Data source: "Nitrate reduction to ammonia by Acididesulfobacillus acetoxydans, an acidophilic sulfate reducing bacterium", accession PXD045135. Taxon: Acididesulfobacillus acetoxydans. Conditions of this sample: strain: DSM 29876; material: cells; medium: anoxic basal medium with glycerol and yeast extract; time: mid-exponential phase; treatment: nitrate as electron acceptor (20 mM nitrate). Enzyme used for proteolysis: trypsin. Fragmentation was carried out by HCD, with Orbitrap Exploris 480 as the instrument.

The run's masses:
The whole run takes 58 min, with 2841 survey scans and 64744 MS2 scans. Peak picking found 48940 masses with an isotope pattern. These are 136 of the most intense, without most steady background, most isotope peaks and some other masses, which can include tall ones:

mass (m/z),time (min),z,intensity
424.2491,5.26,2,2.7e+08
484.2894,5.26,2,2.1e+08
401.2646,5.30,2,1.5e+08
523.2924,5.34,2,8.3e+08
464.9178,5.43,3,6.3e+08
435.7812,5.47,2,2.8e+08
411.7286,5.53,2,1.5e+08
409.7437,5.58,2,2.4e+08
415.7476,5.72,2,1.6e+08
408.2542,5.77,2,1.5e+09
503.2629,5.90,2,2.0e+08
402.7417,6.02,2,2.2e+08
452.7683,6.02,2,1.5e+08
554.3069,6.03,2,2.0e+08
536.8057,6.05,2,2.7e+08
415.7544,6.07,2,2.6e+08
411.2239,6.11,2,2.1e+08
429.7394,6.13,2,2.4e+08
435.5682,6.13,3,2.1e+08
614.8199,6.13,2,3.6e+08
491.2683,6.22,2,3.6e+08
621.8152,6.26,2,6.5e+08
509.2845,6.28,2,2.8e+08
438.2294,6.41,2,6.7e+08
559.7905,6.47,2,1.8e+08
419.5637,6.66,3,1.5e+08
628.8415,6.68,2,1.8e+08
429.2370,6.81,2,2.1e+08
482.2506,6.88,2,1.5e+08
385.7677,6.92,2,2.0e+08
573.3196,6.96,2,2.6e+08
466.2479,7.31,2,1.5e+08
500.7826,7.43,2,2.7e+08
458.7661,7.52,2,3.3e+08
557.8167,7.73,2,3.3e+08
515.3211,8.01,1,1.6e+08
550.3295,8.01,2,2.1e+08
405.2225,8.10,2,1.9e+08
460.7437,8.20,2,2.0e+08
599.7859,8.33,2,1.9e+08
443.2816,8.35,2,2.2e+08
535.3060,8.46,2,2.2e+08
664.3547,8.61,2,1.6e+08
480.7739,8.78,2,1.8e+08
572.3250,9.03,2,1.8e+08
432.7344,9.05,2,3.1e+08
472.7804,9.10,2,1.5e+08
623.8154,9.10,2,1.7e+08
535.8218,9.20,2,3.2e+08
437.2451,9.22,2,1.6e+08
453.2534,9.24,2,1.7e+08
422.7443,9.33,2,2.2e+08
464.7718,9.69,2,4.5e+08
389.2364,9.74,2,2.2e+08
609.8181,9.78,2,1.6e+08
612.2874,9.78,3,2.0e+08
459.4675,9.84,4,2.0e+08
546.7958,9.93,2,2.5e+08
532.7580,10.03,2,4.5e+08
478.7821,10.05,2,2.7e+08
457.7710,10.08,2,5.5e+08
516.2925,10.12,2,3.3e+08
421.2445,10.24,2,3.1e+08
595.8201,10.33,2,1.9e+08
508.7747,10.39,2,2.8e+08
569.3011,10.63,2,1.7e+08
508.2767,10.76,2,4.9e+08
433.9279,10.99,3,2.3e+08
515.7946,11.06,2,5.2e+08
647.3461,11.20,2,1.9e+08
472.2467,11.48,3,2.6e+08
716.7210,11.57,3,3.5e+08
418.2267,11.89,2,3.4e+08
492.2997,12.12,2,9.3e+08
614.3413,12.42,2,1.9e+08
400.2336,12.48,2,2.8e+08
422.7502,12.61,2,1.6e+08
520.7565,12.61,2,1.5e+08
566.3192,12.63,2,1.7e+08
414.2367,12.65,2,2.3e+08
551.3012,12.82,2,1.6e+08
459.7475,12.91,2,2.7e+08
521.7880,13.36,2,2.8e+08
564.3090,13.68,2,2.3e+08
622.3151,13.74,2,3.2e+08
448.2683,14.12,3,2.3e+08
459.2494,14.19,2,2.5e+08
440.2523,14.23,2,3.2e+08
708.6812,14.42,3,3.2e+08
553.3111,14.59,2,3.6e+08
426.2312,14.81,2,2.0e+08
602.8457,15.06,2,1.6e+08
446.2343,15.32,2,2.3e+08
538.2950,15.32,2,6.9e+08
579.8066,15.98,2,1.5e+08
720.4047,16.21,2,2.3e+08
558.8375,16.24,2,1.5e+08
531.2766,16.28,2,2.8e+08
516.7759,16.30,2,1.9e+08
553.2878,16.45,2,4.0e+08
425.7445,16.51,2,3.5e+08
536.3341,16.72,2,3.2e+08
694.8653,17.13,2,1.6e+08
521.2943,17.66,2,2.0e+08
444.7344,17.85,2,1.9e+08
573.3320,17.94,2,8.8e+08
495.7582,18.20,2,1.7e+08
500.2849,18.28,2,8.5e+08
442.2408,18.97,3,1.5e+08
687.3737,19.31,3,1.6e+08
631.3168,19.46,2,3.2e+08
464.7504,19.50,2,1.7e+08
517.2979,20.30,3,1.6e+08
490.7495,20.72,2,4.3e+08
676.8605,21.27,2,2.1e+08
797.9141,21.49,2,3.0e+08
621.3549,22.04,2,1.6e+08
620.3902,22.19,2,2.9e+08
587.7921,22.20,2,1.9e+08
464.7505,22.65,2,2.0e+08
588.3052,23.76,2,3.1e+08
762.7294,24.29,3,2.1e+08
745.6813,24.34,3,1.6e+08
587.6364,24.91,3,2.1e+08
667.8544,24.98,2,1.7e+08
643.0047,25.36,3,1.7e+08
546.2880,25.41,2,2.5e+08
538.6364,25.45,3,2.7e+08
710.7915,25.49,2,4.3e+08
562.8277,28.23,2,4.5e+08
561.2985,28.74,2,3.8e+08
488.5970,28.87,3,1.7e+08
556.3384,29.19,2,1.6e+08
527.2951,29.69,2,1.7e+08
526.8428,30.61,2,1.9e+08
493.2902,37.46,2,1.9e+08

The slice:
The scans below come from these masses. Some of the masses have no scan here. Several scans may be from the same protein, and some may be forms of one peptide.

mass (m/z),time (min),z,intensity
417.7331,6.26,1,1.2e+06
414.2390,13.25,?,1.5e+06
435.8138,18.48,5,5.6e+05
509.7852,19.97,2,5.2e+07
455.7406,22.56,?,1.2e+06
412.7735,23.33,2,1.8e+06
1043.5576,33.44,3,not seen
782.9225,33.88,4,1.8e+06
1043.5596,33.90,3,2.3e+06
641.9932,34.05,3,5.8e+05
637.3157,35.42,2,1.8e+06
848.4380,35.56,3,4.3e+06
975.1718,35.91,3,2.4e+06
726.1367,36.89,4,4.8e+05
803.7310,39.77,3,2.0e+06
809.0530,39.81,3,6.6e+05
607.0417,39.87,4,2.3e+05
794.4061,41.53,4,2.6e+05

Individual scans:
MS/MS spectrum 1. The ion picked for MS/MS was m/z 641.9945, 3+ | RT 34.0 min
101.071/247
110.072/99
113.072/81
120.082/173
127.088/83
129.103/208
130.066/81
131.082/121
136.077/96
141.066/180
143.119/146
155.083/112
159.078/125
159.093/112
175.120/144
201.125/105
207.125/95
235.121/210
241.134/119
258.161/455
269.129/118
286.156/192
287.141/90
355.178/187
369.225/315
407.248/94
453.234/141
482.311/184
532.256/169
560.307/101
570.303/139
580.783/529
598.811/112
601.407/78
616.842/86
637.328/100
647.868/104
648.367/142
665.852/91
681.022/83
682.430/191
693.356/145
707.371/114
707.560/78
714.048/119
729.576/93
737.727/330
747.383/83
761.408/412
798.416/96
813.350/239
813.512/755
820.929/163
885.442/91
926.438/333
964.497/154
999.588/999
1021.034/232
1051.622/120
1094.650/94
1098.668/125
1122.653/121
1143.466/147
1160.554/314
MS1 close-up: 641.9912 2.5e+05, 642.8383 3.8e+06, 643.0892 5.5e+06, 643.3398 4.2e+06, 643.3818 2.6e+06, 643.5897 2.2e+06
Candidate: GPEFSYEPVDVSLIPPR plus a sodium ion in place of a proton (+21.982 Da), site not determined
Probability correct: 90%
Source protein: succinate dehydrogenase (DEACI_2530, A0A8S0X5Q6)
Assignments: [(175.120, "y1"), (369.225, "y3"), (482.311, "y4"), (682.430, "y6"), (747.383, "y13 2+"), (820.929, "y14 2+"), (885.442, "y15 2+"), (155.083, "b2"), (1143.466, "b10"), (127.088, "a2"), (120.082, "F immonium"), (136.077, "Y immonium")]

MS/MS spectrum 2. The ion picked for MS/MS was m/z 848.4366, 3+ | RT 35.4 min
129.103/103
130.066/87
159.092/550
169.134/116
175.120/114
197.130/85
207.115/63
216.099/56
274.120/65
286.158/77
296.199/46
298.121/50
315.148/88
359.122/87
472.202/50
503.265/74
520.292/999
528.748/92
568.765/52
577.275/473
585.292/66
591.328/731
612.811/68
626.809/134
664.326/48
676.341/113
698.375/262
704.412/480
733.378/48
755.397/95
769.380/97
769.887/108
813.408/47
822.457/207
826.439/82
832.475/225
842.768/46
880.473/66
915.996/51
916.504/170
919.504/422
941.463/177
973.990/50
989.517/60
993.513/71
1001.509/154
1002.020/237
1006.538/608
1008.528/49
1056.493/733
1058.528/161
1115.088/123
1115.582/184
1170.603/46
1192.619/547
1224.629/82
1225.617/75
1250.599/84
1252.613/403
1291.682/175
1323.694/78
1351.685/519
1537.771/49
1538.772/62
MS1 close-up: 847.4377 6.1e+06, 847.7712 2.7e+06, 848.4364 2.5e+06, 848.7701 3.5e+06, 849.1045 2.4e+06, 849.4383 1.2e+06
Candidate: RWQNIGADDPVVWSSQIAPFTR
Probability correct: 99%
Source protein: succinate dehydrogenase (DEACI_2530, A0A8S0X5Q6)
Assignments: [(175.120, "y1"), (520.292, "y4"), (591.328, "y5"), (704.412, "y6"), (832.475, "y7"), (919.504, "y8"), (1006.538, "y9"), (1192.619, "y10"), (1291.682, "y11"), (585.292, "b4"), (698.375, "b5"), (755.397, "b6"), (826.439, "b7"), (941.463, "b8"), (1056.493, "b9"), (528.748, "b9 2+"), (577.275, "b10 2+"), (1252.613, "b11"), (626.809, "b11 2+"), (1351.685, "b12"), (676.341, "b12 2+"), (1537.771, "b13"), (769.380, "b13 2+"), (503.265, "y4-NH3"), (989.517, "y9-NH3"), (568.765, "b10-NH3 2+"), (1323.694, "a12"), (842.768, "parent-NH3 3+"), (169.134, "PV-CO internal"), (197.130, "PV internal"), (216.099, "SQ internal"), (274.120, "WS internal"), (286.158, "VW internal"), (296.199, "PVV internal"), (315.148, "WQ internal"), (359.122, "GADD internal"), (159.092, "W immonium"), (769.887, "b13 2+ M+1"), (1538.772, "b13 M+1")]

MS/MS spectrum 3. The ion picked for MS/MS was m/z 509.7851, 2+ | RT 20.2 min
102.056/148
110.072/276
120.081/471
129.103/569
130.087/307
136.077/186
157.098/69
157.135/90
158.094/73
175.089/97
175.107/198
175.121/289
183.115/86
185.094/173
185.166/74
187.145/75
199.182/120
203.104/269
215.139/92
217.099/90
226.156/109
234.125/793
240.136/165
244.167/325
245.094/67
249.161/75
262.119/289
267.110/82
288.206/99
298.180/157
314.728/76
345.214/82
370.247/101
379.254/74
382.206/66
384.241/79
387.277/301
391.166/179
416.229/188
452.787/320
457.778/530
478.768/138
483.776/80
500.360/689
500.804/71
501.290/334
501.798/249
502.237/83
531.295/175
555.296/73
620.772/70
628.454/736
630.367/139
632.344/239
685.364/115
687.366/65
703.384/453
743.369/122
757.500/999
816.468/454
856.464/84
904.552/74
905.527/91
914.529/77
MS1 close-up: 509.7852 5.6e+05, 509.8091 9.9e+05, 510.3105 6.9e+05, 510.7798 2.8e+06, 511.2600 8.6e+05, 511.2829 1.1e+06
Candidate: TTLATWTPK
Probability correct: 99%
Source protein: succinate dehydrogenase (DEACI_2530, A0A8S0X5Q6)
Assignments: [(244.167, "y2"), (345.214, "y3"), (531.295, "y4"), (632.344, "y5"), (703.384, "y6"), (816.468, "y7"), (203.104, "b2"), (129.103, "y1-H2O"), (130.087, "y1-NH3"), (226.156, "y2-H2O"), (685.364, "y6-H2O"), (185.094, "b2-H2O"), (298.180, "b3-H2O"), (175.107, "a2")]
Likely interfering peptide: NFEKLVLR [z=2] - y1 175.121, b2 262.119, y2 288.206, b3 391.166, y4 500.360, y5 628.454, y6 757.500

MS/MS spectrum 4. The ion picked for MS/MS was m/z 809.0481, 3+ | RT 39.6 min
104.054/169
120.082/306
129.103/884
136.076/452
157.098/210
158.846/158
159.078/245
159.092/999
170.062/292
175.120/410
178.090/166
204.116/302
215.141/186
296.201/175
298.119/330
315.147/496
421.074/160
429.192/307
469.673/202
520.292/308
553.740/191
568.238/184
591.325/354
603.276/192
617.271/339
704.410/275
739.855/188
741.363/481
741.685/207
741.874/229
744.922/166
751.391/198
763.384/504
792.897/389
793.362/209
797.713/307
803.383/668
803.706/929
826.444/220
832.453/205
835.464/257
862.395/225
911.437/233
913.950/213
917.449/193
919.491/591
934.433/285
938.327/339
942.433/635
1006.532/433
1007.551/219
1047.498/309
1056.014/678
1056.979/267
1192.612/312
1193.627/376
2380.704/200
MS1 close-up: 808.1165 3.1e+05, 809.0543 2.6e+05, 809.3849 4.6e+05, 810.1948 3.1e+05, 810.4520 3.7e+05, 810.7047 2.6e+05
Relative to scan 2, this peptide measures about 118.17 Da lighter. The peaks in common include that scan's y1, y4, y5, y6, y8, y9 and y10. Shifted by that mass: that scan's b9 to 938.327 (b8 here).
Candidate: WQNIGADDPVVWSSQIAPFTR + a calcium ion in place of two protons (+37.947 Da) (site open)
Probability correct: 90%
Source protein: succinate dehydrogenase (DEACI_2530, A0A8S0X5Q6)
Assignments: [(175.120, "y1"), (520.292, "y4"), (591.325, "y5"), (704.410, "y6"), (832.453, "y7"), (919.491, "y8"), (1006.532, "y9"), (1192.612, "y10"), (942.433, "y17 2+"), (1056.014, "y19 2+"), (315.147, "b2"), (429.192, "b3"), (938.327, "b8"), (792.897, "y14-H2O 2+"), (1047.498, "y19-NH3 2+"), (298.119, "b2-NH3"), (803.383, "parent-NH3 3+"), (120.082, "F immonium"), (159.092, "W immonium")]

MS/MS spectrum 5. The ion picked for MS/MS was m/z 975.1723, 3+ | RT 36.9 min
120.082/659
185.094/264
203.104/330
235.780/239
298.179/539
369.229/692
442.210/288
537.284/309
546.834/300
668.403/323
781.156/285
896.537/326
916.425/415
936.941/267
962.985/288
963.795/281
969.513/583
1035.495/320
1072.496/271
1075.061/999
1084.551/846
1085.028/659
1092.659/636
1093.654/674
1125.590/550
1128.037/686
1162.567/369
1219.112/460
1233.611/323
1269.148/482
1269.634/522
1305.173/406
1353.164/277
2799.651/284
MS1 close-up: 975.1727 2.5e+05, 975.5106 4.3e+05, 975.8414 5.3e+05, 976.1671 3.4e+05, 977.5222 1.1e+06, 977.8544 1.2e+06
Candidate: TTLATWTPKGPEFSYEPVDVSLIPPR plus a sodium ion in place of a proton (+21.982 Da), site not determined
Probability correct: 40%
Source protein: succinate dehydrogenase (DEACI_2530, A0A8S0X5Q6), if the peptide is right
Assignments: [(369.229, "y3"), (896.537, "y8"), (1092.659, "y10"), (546.834, "y10 2+"), (1075.061, "y19 2+"), (1125.590, "y20 2+"), (1269.148, "y22 2+"), (203.104, "b2"), (916.425, "b16 2+"), (185.094, "b2-H2O"), (298.179, "b3-H2O"), (1269.634, "b23-NH3 2+"), (969.513, "parent-NH3 3+"), (120.082, "F immonium"), (1093.654, "y10 M+1")]

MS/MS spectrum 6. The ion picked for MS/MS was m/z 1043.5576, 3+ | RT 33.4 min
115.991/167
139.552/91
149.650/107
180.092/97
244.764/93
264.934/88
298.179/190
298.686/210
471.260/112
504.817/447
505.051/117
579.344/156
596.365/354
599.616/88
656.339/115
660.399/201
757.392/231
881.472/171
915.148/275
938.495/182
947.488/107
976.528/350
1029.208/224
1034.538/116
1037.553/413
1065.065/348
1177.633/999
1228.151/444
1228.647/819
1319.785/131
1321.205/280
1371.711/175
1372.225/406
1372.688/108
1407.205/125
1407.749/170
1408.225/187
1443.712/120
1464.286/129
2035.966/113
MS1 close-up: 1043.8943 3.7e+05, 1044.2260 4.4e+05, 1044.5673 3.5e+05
Candidate: TTLATWTPKGPEFSYEPVDVSLIPPRAR
Probability correct: 90%
Source protein: succinate dehydrogenase (DEACI_2530, A0A8S0X5Q6)
Assignments: [(596.365, "y5"), (298.686, "y5 2+"), (504.817, "y9 2+"), (1319.785, "y12"), (660.399, "y12 2+"), (1065.065, "y19 2+"), (1177.633, "y21 2+"), (1228.151, "y22 2+"), (1321.205, "y23 2+"), (1371.711, "y24 2+"), (938.495, "y25 3+"), (579.344, "y5-NH3"), (298.179, "b3-H2O"), (656.339, "b6-H2O"), (757.392, "b7-H2O"), (1037.553, "parent-H2O 3+"), (1228.647, "y22 2+ M+1")]

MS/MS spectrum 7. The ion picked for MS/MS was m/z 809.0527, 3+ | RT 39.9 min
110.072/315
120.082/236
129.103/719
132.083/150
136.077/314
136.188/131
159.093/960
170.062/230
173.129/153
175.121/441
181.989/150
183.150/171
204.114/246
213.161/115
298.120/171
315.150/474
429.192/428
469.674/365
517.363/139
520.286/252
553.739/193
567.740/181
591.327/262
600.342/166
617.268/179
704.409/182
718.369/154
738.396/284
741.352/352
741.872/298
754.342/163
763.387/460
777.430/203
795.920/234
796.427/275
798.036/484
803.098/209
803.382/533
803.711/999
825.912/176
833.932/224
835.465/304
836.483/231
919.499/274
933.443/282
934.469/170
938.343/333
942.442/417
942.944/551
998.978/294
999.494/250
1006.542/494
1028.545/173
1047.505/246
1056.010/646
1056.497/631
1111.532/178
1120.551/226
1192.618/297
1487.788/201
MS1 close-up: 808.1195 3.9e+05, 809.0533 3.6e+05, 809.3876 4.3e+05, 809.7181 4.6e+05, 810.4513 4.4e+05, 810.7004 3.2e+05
Same precursor as scan 4 and at about the same time. Recurring here: scan 4's y4, y5, y6, y8, y9, y10, y17 2+ and y19 2+.
Candidate: WQNIGADDPVVWSSQIAPFTR with a calcium ion in place of two protons (+37.947 Da) (unlocalised)
Probability correct: 90%
Source protein: succinate dehydrogenase (DEACI_2530, A0A8S0X5Q6)
Assignments: [(175.121, "y1"), (520.286, "y4"), (591.327, "y5"), (704.409, "y6"), (919.499, "y8"), (1006.542, "y9"), (1192.618, "y10"), (1487.788, "y13"), (942.442, "y17 2+"), (998.978, "y18 2+"), (1056.010, "y19 2+"), (315.150, "b2"), (429.192, "b3"), (938.343, "b8"), (933.443, "y17-H2O 2+"), (1047.505, "y19-NH3 2+"), (1111.532, "y20-NH3 2+"), (298.120, "b2-NH3"), (803.382, "parent-NH3 3+"), (120.082, "F immonium"), (159.093, "W immonium"), (803.711, "parent-NH3 3+ M+1"), (942.944, "y17 2+ M+1")]

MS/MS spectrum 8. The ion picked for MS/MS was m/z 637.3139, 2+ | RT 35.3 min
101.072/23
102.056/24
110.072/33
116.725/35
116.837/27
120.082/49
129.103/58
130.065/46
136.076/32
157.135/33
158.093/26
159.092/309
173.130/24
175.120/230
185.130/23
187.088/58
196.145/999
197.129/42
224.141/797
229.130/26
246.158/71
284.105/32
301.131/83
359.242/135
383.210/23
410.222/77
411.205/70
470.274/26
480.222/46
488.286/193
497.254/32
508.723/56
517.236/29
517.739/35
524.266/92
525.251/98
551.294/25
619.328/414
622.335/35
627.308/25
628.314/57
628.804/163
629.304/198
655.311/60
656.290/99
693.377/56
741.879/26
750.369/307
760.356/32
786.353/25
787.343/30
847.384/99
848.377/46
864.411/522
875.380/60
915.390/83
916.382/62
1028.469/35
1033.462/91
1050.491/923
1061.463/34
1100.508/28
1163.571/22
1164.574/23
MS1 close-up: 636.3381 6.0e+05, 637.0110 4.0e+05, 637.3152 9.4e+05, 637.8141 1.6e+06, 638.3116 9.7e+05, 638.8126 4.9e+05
Candidate: none found

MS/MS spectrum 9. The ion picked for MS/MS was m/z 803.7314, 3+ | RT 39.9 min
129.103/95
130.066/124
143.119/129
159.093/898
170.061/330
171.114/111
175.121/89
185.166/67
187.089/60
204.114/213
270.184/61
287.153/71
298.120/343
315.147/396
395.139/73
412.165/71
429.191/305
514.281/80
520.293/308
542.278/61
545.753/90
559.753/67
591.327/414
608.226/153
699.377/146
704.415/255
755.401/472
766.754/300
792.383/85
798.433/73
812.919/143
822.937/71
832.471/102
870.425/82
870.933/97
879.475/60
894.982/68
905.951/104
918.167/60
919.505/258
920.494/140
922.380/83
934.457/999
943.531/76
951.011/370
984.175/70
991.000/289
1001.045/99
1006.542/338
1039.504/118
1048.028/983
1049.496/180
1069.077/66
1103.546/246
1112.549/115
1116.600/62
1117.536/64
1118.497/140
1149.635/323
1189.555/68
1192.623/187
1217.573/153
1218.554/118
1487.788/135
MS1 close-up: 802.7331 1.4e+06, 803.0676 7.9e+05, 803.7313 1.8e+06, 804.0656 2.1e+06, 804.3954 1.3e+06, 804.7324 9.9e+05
Against scan 4, the neutral mass is about 15.95 Da lighter. Shared peaks include scan 4's y1, y4, y5, y6, y7, y8, y9 and y10. Moved by the same mass, divided by the ion's charge: scan 4's b8 to 922.380, y17 2+ to 934.457, y19 2+ to 1048.028.
Candidate: WQNIGADDPVVWSSQIAPFTR with a sodium ion in place of a proton (+21.982 Da); the site is not settled
Probability correct: 90%
Source protein: succinate dehydrogenase (DEACI_2530, A0A8S0X5Q6)
Assignments: [(175.121, "y1"), (520.293, "y4"), (591.327, "y5"), (704.415, "y6"), (832.471, "y7"), (919.505, "y8"), (1006.542, "y9"), (1192.623, "y10"), (1487.788, "y13"), (812.919, "y14 2+"), (870.425, "y15 2+"), (905.951, "y16 2+"), (934.457, "y17 2+"), (991.000, "y18 2+"), (1048.028, "y19 2+"), (315.147, "b2"), (429.191, "b3"), (542.278, "b4"), (922.380, "b8"), (1118.497, "b10"), (1217.573, "b11"), (1039.504, "y19-NH3 2+"), (1103.546, "y20-NH3 2+"), (298.120, "b2-NH3"), (412.165, "b3-NH3"), (287.153, "a2"), (514.281, "a4"), (143.119, "IG-CO internal"), (171.114, "IG internal"), (159.093, "W immonium"), (870.933, "y15 2+ M+1")]

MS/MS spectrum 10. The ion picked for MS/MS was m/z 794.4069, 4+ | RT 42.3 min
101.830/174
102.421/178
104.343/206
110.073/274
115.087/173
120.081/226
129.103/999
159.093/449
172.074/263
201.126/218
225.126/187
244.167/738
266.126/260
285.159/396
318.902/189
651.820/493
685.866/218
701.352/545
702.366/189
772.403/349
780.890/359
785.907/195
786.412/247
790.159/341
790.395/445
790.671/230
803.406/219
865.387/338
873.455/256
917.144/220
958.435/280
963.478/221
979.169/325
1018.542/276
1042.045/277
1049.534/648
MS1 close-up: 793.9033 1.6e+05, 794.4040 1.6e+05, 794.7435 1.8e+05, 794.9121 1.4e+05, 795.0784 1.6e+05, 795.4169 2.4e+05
Candidate: GAHYKPDYPERDDANWLKTTLATWTPK
Probability correct: 60%
Source protein: succinate dehydrogenase (DEACI_2530, A0A8S0X5Q6), if the peptide is right
Assignments: [(244.167, "y2"), (1018.542, "y9"), (873.455, "y15 2+"), (266.126, "b3"), (865.387, "b15 2+"), (958.435, "b16 2+"), (129.103, "y1-H2O"), (790.159, "parent-NH3 4+"), (110.073, "H immonium"), (159.093, "W immonium")]

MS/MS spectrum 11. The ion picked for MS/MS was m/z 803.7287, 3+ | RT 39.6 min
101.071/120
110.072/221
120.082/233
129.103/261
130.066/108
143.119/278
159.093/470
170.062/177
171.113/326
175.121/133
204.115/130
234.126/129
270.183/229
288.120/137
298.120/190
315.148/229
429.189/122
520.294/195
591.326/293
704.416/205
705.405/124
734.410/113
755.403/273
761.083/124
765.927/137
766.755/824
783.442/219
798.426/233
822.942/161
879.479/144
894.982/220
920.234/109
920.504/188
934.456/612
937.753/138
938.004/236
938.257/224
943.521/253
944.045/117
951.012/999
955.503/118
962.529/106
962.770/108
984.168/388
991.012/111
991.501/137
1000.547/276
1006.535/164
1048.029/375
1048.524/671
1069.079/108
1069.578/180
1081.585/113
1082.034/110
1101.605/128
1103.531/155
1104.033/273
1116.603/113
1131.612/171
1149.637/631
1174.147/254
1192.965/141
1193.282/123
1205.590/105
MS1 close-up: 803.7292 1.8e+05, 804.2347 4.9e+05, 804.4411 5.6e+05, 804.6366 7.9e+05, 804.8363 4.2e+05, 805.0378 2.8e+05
Candidate: WQNIGADDPVVWSSQIAPFTR with a sodium ion in place of a proton (+21.982 Da); the site is not settled
Probability correct: 40%
Source protein: succinate dehydrogenase (DEACI_2530, A0A8S0X5Q6), if the peptide is right
Assignments: [(175.121, "y1"), (520.294, "y4"), (591.326, "y5"), (704.416, "y6"), (1006.535, "y9"), (934.456, "y17 2+"), (991.012, "y18 2+"), (1048.029, "y19 2+"), (315.148, "b2"), (429.189, "b3"), (1103.531, "y20-NH3 2+"), (298.120, "b2-NH3"), (101.071, "Q immonium"), (120.082, "F immonium"), (159.093, "W immonium"), (1048.524, "y19 2+ M+1"), (1104.033, "y20-NH3 2+ M+1")]

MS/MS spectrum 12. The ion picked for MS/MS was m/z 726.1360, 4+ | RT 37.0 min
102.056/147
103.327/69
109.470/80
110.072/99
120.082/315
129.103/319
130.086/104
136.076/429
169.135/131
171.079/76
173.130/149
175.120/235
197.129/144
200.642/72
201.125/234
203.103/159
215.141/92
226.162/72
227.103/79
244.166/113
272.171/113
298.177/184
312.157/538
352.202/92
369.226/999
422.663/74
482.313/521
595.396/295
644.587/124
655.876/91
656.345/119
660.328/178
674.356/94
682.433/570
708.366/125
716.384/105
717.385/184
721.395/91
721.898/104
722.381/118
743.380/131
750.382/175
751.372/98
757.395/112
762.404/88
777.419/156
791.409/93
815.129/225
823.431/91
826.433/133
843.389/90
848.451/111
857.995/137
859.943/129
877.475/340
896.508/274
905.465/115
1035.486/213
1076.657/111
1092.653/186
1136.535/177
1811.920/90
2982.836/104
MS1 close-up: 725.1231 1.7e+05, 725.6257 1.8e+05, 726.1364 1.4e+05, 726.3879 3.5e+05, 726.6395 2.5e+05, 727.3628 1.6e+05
Compared with scan 1, this peptide measures about 977.55 Da heavier. Shared peaks include that scan's y1, y3, y4 and y6.
Candidate: TTLATWTPKGPEFSYEPVDVSLIPPR
Probability correct: 90%
Source protein: succinate dehydrogenase (DEACI_2530, A0A8S0X5Q6)
Assignments: [(175.120, "y1"), (272.171, "y2"), (369.226, "y3"), (482.313, "y4"), (595.396, "y5"), (682.433, "y6"), (896.508, "y8"), (1092.653, "y10"), (743.380, "y20 3+"), (203.103, "b2"), (674.356, "b6"), (352.202, "y3-NH3"), (298.177, "b3-H2O"), (656.345, "b6-H2O"), (757.395, "b7-H2O"), (750.382, "b14-H2O 2+"), (169.135, "PV-CO internal"), (173.130, "SL-CO internal"), (197.129, "PV internal"), (201.125, "SL internal"), (215.141, "TL internal"), (227.103, "PE internal"), (312.157, "PVD internal"), (102.056, "E immonium"), (120.082, "F immonium"), (136.076, "Y immonium")]

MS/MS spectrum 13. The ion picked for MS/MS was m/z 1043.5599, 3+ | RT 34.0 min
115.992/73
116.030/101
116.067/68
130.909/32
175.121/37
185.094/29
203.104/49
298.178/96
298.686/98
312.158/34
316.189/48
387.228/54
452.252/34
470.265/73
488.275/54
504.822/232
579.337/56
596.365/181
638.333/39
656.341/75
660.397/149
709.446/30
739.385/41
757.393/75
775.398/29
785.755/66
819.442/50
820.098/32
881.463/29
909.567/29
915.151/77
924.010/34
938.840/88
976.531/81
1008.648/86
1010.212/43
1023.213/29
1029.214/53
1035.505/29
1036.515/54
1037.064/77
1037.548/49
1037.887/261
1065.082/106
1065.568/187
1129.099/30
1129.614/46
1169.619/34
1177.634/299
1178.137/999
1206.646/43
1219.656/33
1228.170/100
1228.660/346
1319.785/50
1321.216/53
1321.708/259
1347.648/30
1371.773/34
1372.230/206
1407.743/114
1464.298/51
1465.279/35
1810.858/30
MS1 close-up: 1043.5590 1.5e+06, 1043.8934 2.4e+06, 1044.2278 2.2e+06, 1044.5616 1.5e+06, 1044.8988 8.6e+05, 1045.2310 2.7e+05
The same precursor as scan 6. Shared peaks include scan 6's y5, y5 2+, y9 2+, y12, y12 2+, y21 2+, y22 2+ and y23 2+.
Candidate: TTLATWTPKGPEFSYEPVDVSLIPPRAR
Probability correct: 90%
Source protein: succinate dehydrogenase (DEACI_2530, A0A8S0X5Q6)
Assignments: [(175.121, "y1"), (596.365, "y5"), (298.686, "y5 2+"), (709.446, "y6"), (909.567, "y8"), (1008.648, "y9"), (504.822, "y9 2+"), (1319.785, "y12"), (660.397, "y12 2+"), (1129.099, "y20 2+"), (1177.634, "y21 2+"), (1228.170, "y22 2+"), (1321.216, "y23 2+"), (203.104, "b2"), (316.189, "b3"), (387.228, "b4"), (488.275, "b5"), (775.398, "b7"), (579.337, "y5-NH3"), (1219.656, "y22-NH3 2+"), (185.094, "b2-H2O"), (298.178, "b3-H2O"), (470.265, "b5-H2O"), (656.341, "b6-H2O"), (757.393, "b7-H2O"), (1037.548, "parent-H2O 3+"), (1037.887, "parent-NH3 3+"), (312.158, "PVD internal")]

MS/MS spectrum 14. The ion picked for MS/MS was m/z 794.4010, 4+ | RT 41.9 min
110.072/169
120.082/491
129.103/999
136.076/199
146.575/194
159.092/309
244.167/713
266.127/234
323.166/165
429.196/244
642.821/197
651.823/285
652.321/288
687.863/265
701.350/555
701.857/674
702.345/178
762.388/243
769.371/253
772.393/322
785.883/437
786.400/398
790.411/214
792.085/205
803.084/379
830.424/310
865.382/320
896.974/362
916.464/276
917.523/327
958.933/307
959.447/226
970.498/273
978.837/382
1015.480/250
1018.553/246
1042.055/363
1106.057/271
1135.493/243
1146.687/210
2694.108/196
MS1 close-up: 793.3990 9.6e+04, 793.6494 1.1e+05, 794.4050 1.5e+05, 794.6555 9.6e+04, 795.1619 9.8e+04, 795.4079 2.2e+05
Candidate: GAHYKPDYPERDDANWLKTTLATWTPK
Probability correct: 90%
Source protein: succinate dehydrogenase (DEACI_2530, A0A8S0X5Q6)
Assignments: [(244.167, "y2"), (917.523, "y8"), (1018.553, "y9"), (970.498, "y24 3+"), (762.388, "y25 4+"), (266.127, "b3"), (429.196, "b4"), (769.371, "b7"), (865.382, "b15 2+"), (129.103, "y1-H2O"), (110.072, "H immonium"), (136.076, "Y immonium"), (159.092, "W immonium")]

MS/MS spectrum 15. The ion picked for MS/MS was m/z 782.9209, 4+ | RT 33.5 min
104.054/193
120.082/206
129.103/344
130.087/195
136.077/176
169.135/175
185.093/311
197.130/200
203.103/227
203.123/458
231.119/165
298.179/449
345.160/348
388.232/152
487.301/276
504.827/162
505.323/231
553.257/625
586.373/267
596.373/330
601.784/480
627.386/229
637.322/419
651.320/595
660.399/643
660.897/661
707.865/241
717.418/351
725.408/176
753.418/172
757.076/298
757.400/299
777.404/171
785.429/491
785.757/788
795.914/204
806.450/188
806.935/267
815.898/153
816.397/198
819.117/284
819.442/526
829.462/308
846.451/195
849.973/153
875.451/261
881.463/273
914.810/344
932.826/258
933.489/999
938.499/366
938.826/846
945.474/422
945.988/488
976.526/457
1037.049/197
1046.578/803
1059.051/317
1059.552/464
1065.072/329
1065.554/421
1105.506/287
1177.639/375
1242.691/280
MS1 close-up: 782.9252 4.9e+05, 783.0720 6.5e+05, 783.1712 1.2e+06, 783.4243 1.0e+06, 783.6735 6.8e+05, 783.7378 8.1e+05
The same neutral mass as scan 13, in a different charge state and at about the same time. The peaks in common include that scan's b2, y5, y9 2+, y12 2+ and y21 2+.
Candidate: TTLATWTPKGPEFSYEPVDVSLIPPRAR
Probability correct: 90%
Source protein: succinate dehydrogenase (DEACI_2530, A0A8S0X5Q6)
Assignments: [(596.373, "y5"), (504.827, "y9 2+"), (660.399, "y12 2+"), (806.450, "y14 2+"), (849.973, "y15 2+"), (1065.072, "y19 2+"), (1177.639, "y21 2+"), (785.429, "y21 3+"), (819.117, "y22 3+"), (914.810, "y24 3+"), (938.499, "y25 3+"), (203.103, "b2"), (185.093, "b2-H2O"), (298.179, "b3-H2O"), (757.400, "b7-H2O"), (945.474, "b17-NH3 2+"), (120.082, "F immonium"), (136.077, "Y immonium"), (660.897, "y12 2+ M+1"), (785.757, "y21 3+ M+1"), (938.826, "y25 3+ M+1")]
Likely interfering peptide: MVNIAMHGHNPVLSEMVVAAAR [z=3] - b2 231.119, b3 345.160, y4 388.232, y5 487.301, y6 586.373, y7 717.418, y9 933.489, y10 1046.578, b10 1105.506, y12 1242.691

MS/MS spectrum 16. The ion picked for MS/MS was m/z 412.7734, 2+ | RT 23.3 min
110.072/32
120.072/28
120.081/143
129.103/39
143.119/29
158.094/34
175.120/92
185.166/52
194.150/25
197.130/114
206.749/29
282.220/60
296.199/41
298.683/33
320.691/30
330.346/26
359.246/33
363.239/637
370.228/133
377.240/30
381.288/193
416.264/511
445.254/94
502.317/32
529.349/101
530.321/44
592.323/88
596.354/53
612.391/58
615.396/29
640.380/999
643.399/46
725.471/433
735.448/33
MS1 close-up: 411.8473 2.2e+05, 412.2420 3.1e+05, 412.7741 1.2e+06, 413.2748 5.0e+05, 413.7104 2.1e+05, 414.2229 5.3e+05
Candidate: VIT(-h2o)LGALR
Probability correct: 90%
Source protein: succinate dehydrogenase (DEACI_2530, A0A8S0X5Q6)
Assignments: [(175.120, "y1"), (359.246, "y3"), (416.264, "y4"), (529.349, "y5"), (612.391, "y6"), (725.471, "y7"), (363.239, "y7 2+"), (296.199, "b3"), (158.094, "y1-NH3"), (185.166, "a2"), (197.130, "IT(-h2o) internal")]

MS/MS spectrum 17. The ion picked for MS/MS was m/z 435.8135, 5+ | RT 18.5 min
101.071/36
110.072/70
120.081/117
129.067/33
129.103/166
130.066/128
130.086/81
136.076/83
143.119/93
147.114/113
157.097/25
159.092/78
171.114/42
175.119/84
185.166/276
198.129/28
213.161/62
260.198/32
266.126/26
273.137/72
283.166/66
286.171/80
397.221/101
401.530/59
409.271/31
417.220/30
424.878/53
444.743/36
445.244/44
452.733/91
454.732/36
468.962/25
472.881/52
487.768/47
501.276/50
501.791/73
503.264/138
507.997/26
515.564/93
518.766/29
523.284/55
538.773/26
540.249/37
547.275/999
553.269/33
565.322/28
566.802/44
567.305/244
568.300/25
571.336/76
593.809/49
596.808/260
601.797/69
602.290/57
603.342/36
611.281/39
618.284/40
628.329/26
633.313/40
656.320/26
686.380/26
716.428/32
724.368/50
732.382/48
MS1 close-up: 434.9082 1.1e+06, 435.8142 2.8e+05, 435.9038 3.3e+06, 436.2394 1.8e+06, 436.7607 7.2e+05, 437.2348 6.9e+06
Candidate: GAHYKPDYPERDDANWLK
Probability correct: 90%
Source protein: succinate dehydrogenase (DEACI_2530, A0A8S0X5Q6)
Assignments: [(147.114, "y1"), (260.198, "y2"), (129.067, "b2"), (266.126, "b3"), (515.564, "b13 3+"), (129.103, "y1-H2O"), (130.086, "y1-NH3"), (101.071, "a2"), (110.072, "H immonium"), (136.076, "Y immonium"), (159.092, "W immonium")]

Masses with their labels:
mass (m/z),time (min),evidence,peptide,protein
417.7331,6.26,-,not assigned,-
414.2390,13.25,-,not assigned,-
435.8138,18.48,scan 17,GAHYKPDYPERDDANWLK,succinate dehydrogenase (A0A8S0X5Q6)
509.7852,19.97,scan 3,TTLATWTPK,succinate dehydrogenase (A0A8S0X5Q6)
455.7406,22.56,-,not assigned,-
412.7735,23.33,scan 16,VIT(-h2o)LGALR,succinate dehydrogenase (A0A8S0X5Q6)
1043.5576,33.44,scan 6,TTLATWTPKGPEFSYEPVDVSLIPPRAR,succinate dehydrogenase (A0A8S0X5Q6)
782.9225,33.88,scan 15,TTLATWTPKGPEFSYEPVDVSLIPPRAR,succinate dehydrogenase (A0A8S0X5Q6)
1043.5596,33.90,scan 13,TTLATWTPKGPEFSYEPVDVSLIPPRAR,succinate dehydrogenase (A0A8S0X5Q6)
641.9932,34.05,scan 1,"GPEFSYEPVDVSLIPPR, carrying a sodium ion in place of a proton (+21.982 Da) at an undetermined site",succinate dehydrogenase (A0A8S0X5Q6)
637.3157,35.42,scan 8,not assigned,-
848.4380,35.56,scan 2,RWQNIGADDPVVWSSQIAPFTR,succinate dehydrogenase (A0A8S0X5Q6)
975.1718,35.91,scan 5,TTLATWTPKGPEFSYEPVDVSLIPPR + a sodium ion in place of a proton (+21.982 Da) (site open) (only a guess),"succinate dehydrogenase (A0A8S0X5Q6), if the peptide is right"
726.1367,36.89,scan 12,TTLATWTPKGPEFSYEPVDVSLIPPR,succinate dehydrogenase (A0A8S0X5Q6)
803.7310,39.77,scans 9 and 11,WQNIGADDPVVWSSQIAPFTR + a sodium ion in place of a proton (+21.982 Da) (site open),succinate dehydrogenase (A0A8S0X5Q6)
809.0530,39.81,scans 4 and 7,"WQNIGADDPVVWSSQIAPFTR plus a calcium ion in place of two protons (+37.947 Da), site not determined",succinate dehydrogenase (A0A8S0X5Q6)
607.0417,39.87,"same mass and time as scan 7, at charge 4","WQNIGADDPVVWSSQIAPFTR and a calcium ion in place of two protons (+37.947 Da), position not fixed by the fragments",succinate dehydrogenase (A0A8S0X5Q6)
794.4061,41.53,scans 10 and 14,GAHYKPDYPERDDANWLKTTLATWTPK,succinate dehydrogenase (A0A8S0X5Q6)

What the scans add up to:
- Scans 1, 2, 3, 4, 6, 7, 9, 12, 13, 14, 15, 16 and 17: 9 peptides of succinate dehydrogenase (DEACI_2530, A0A8S0X5Q6). These scans cover residues 482-503, 514-521 and 527-572 of its 577 residues. Scans 5, 10 and 11 may belong here too.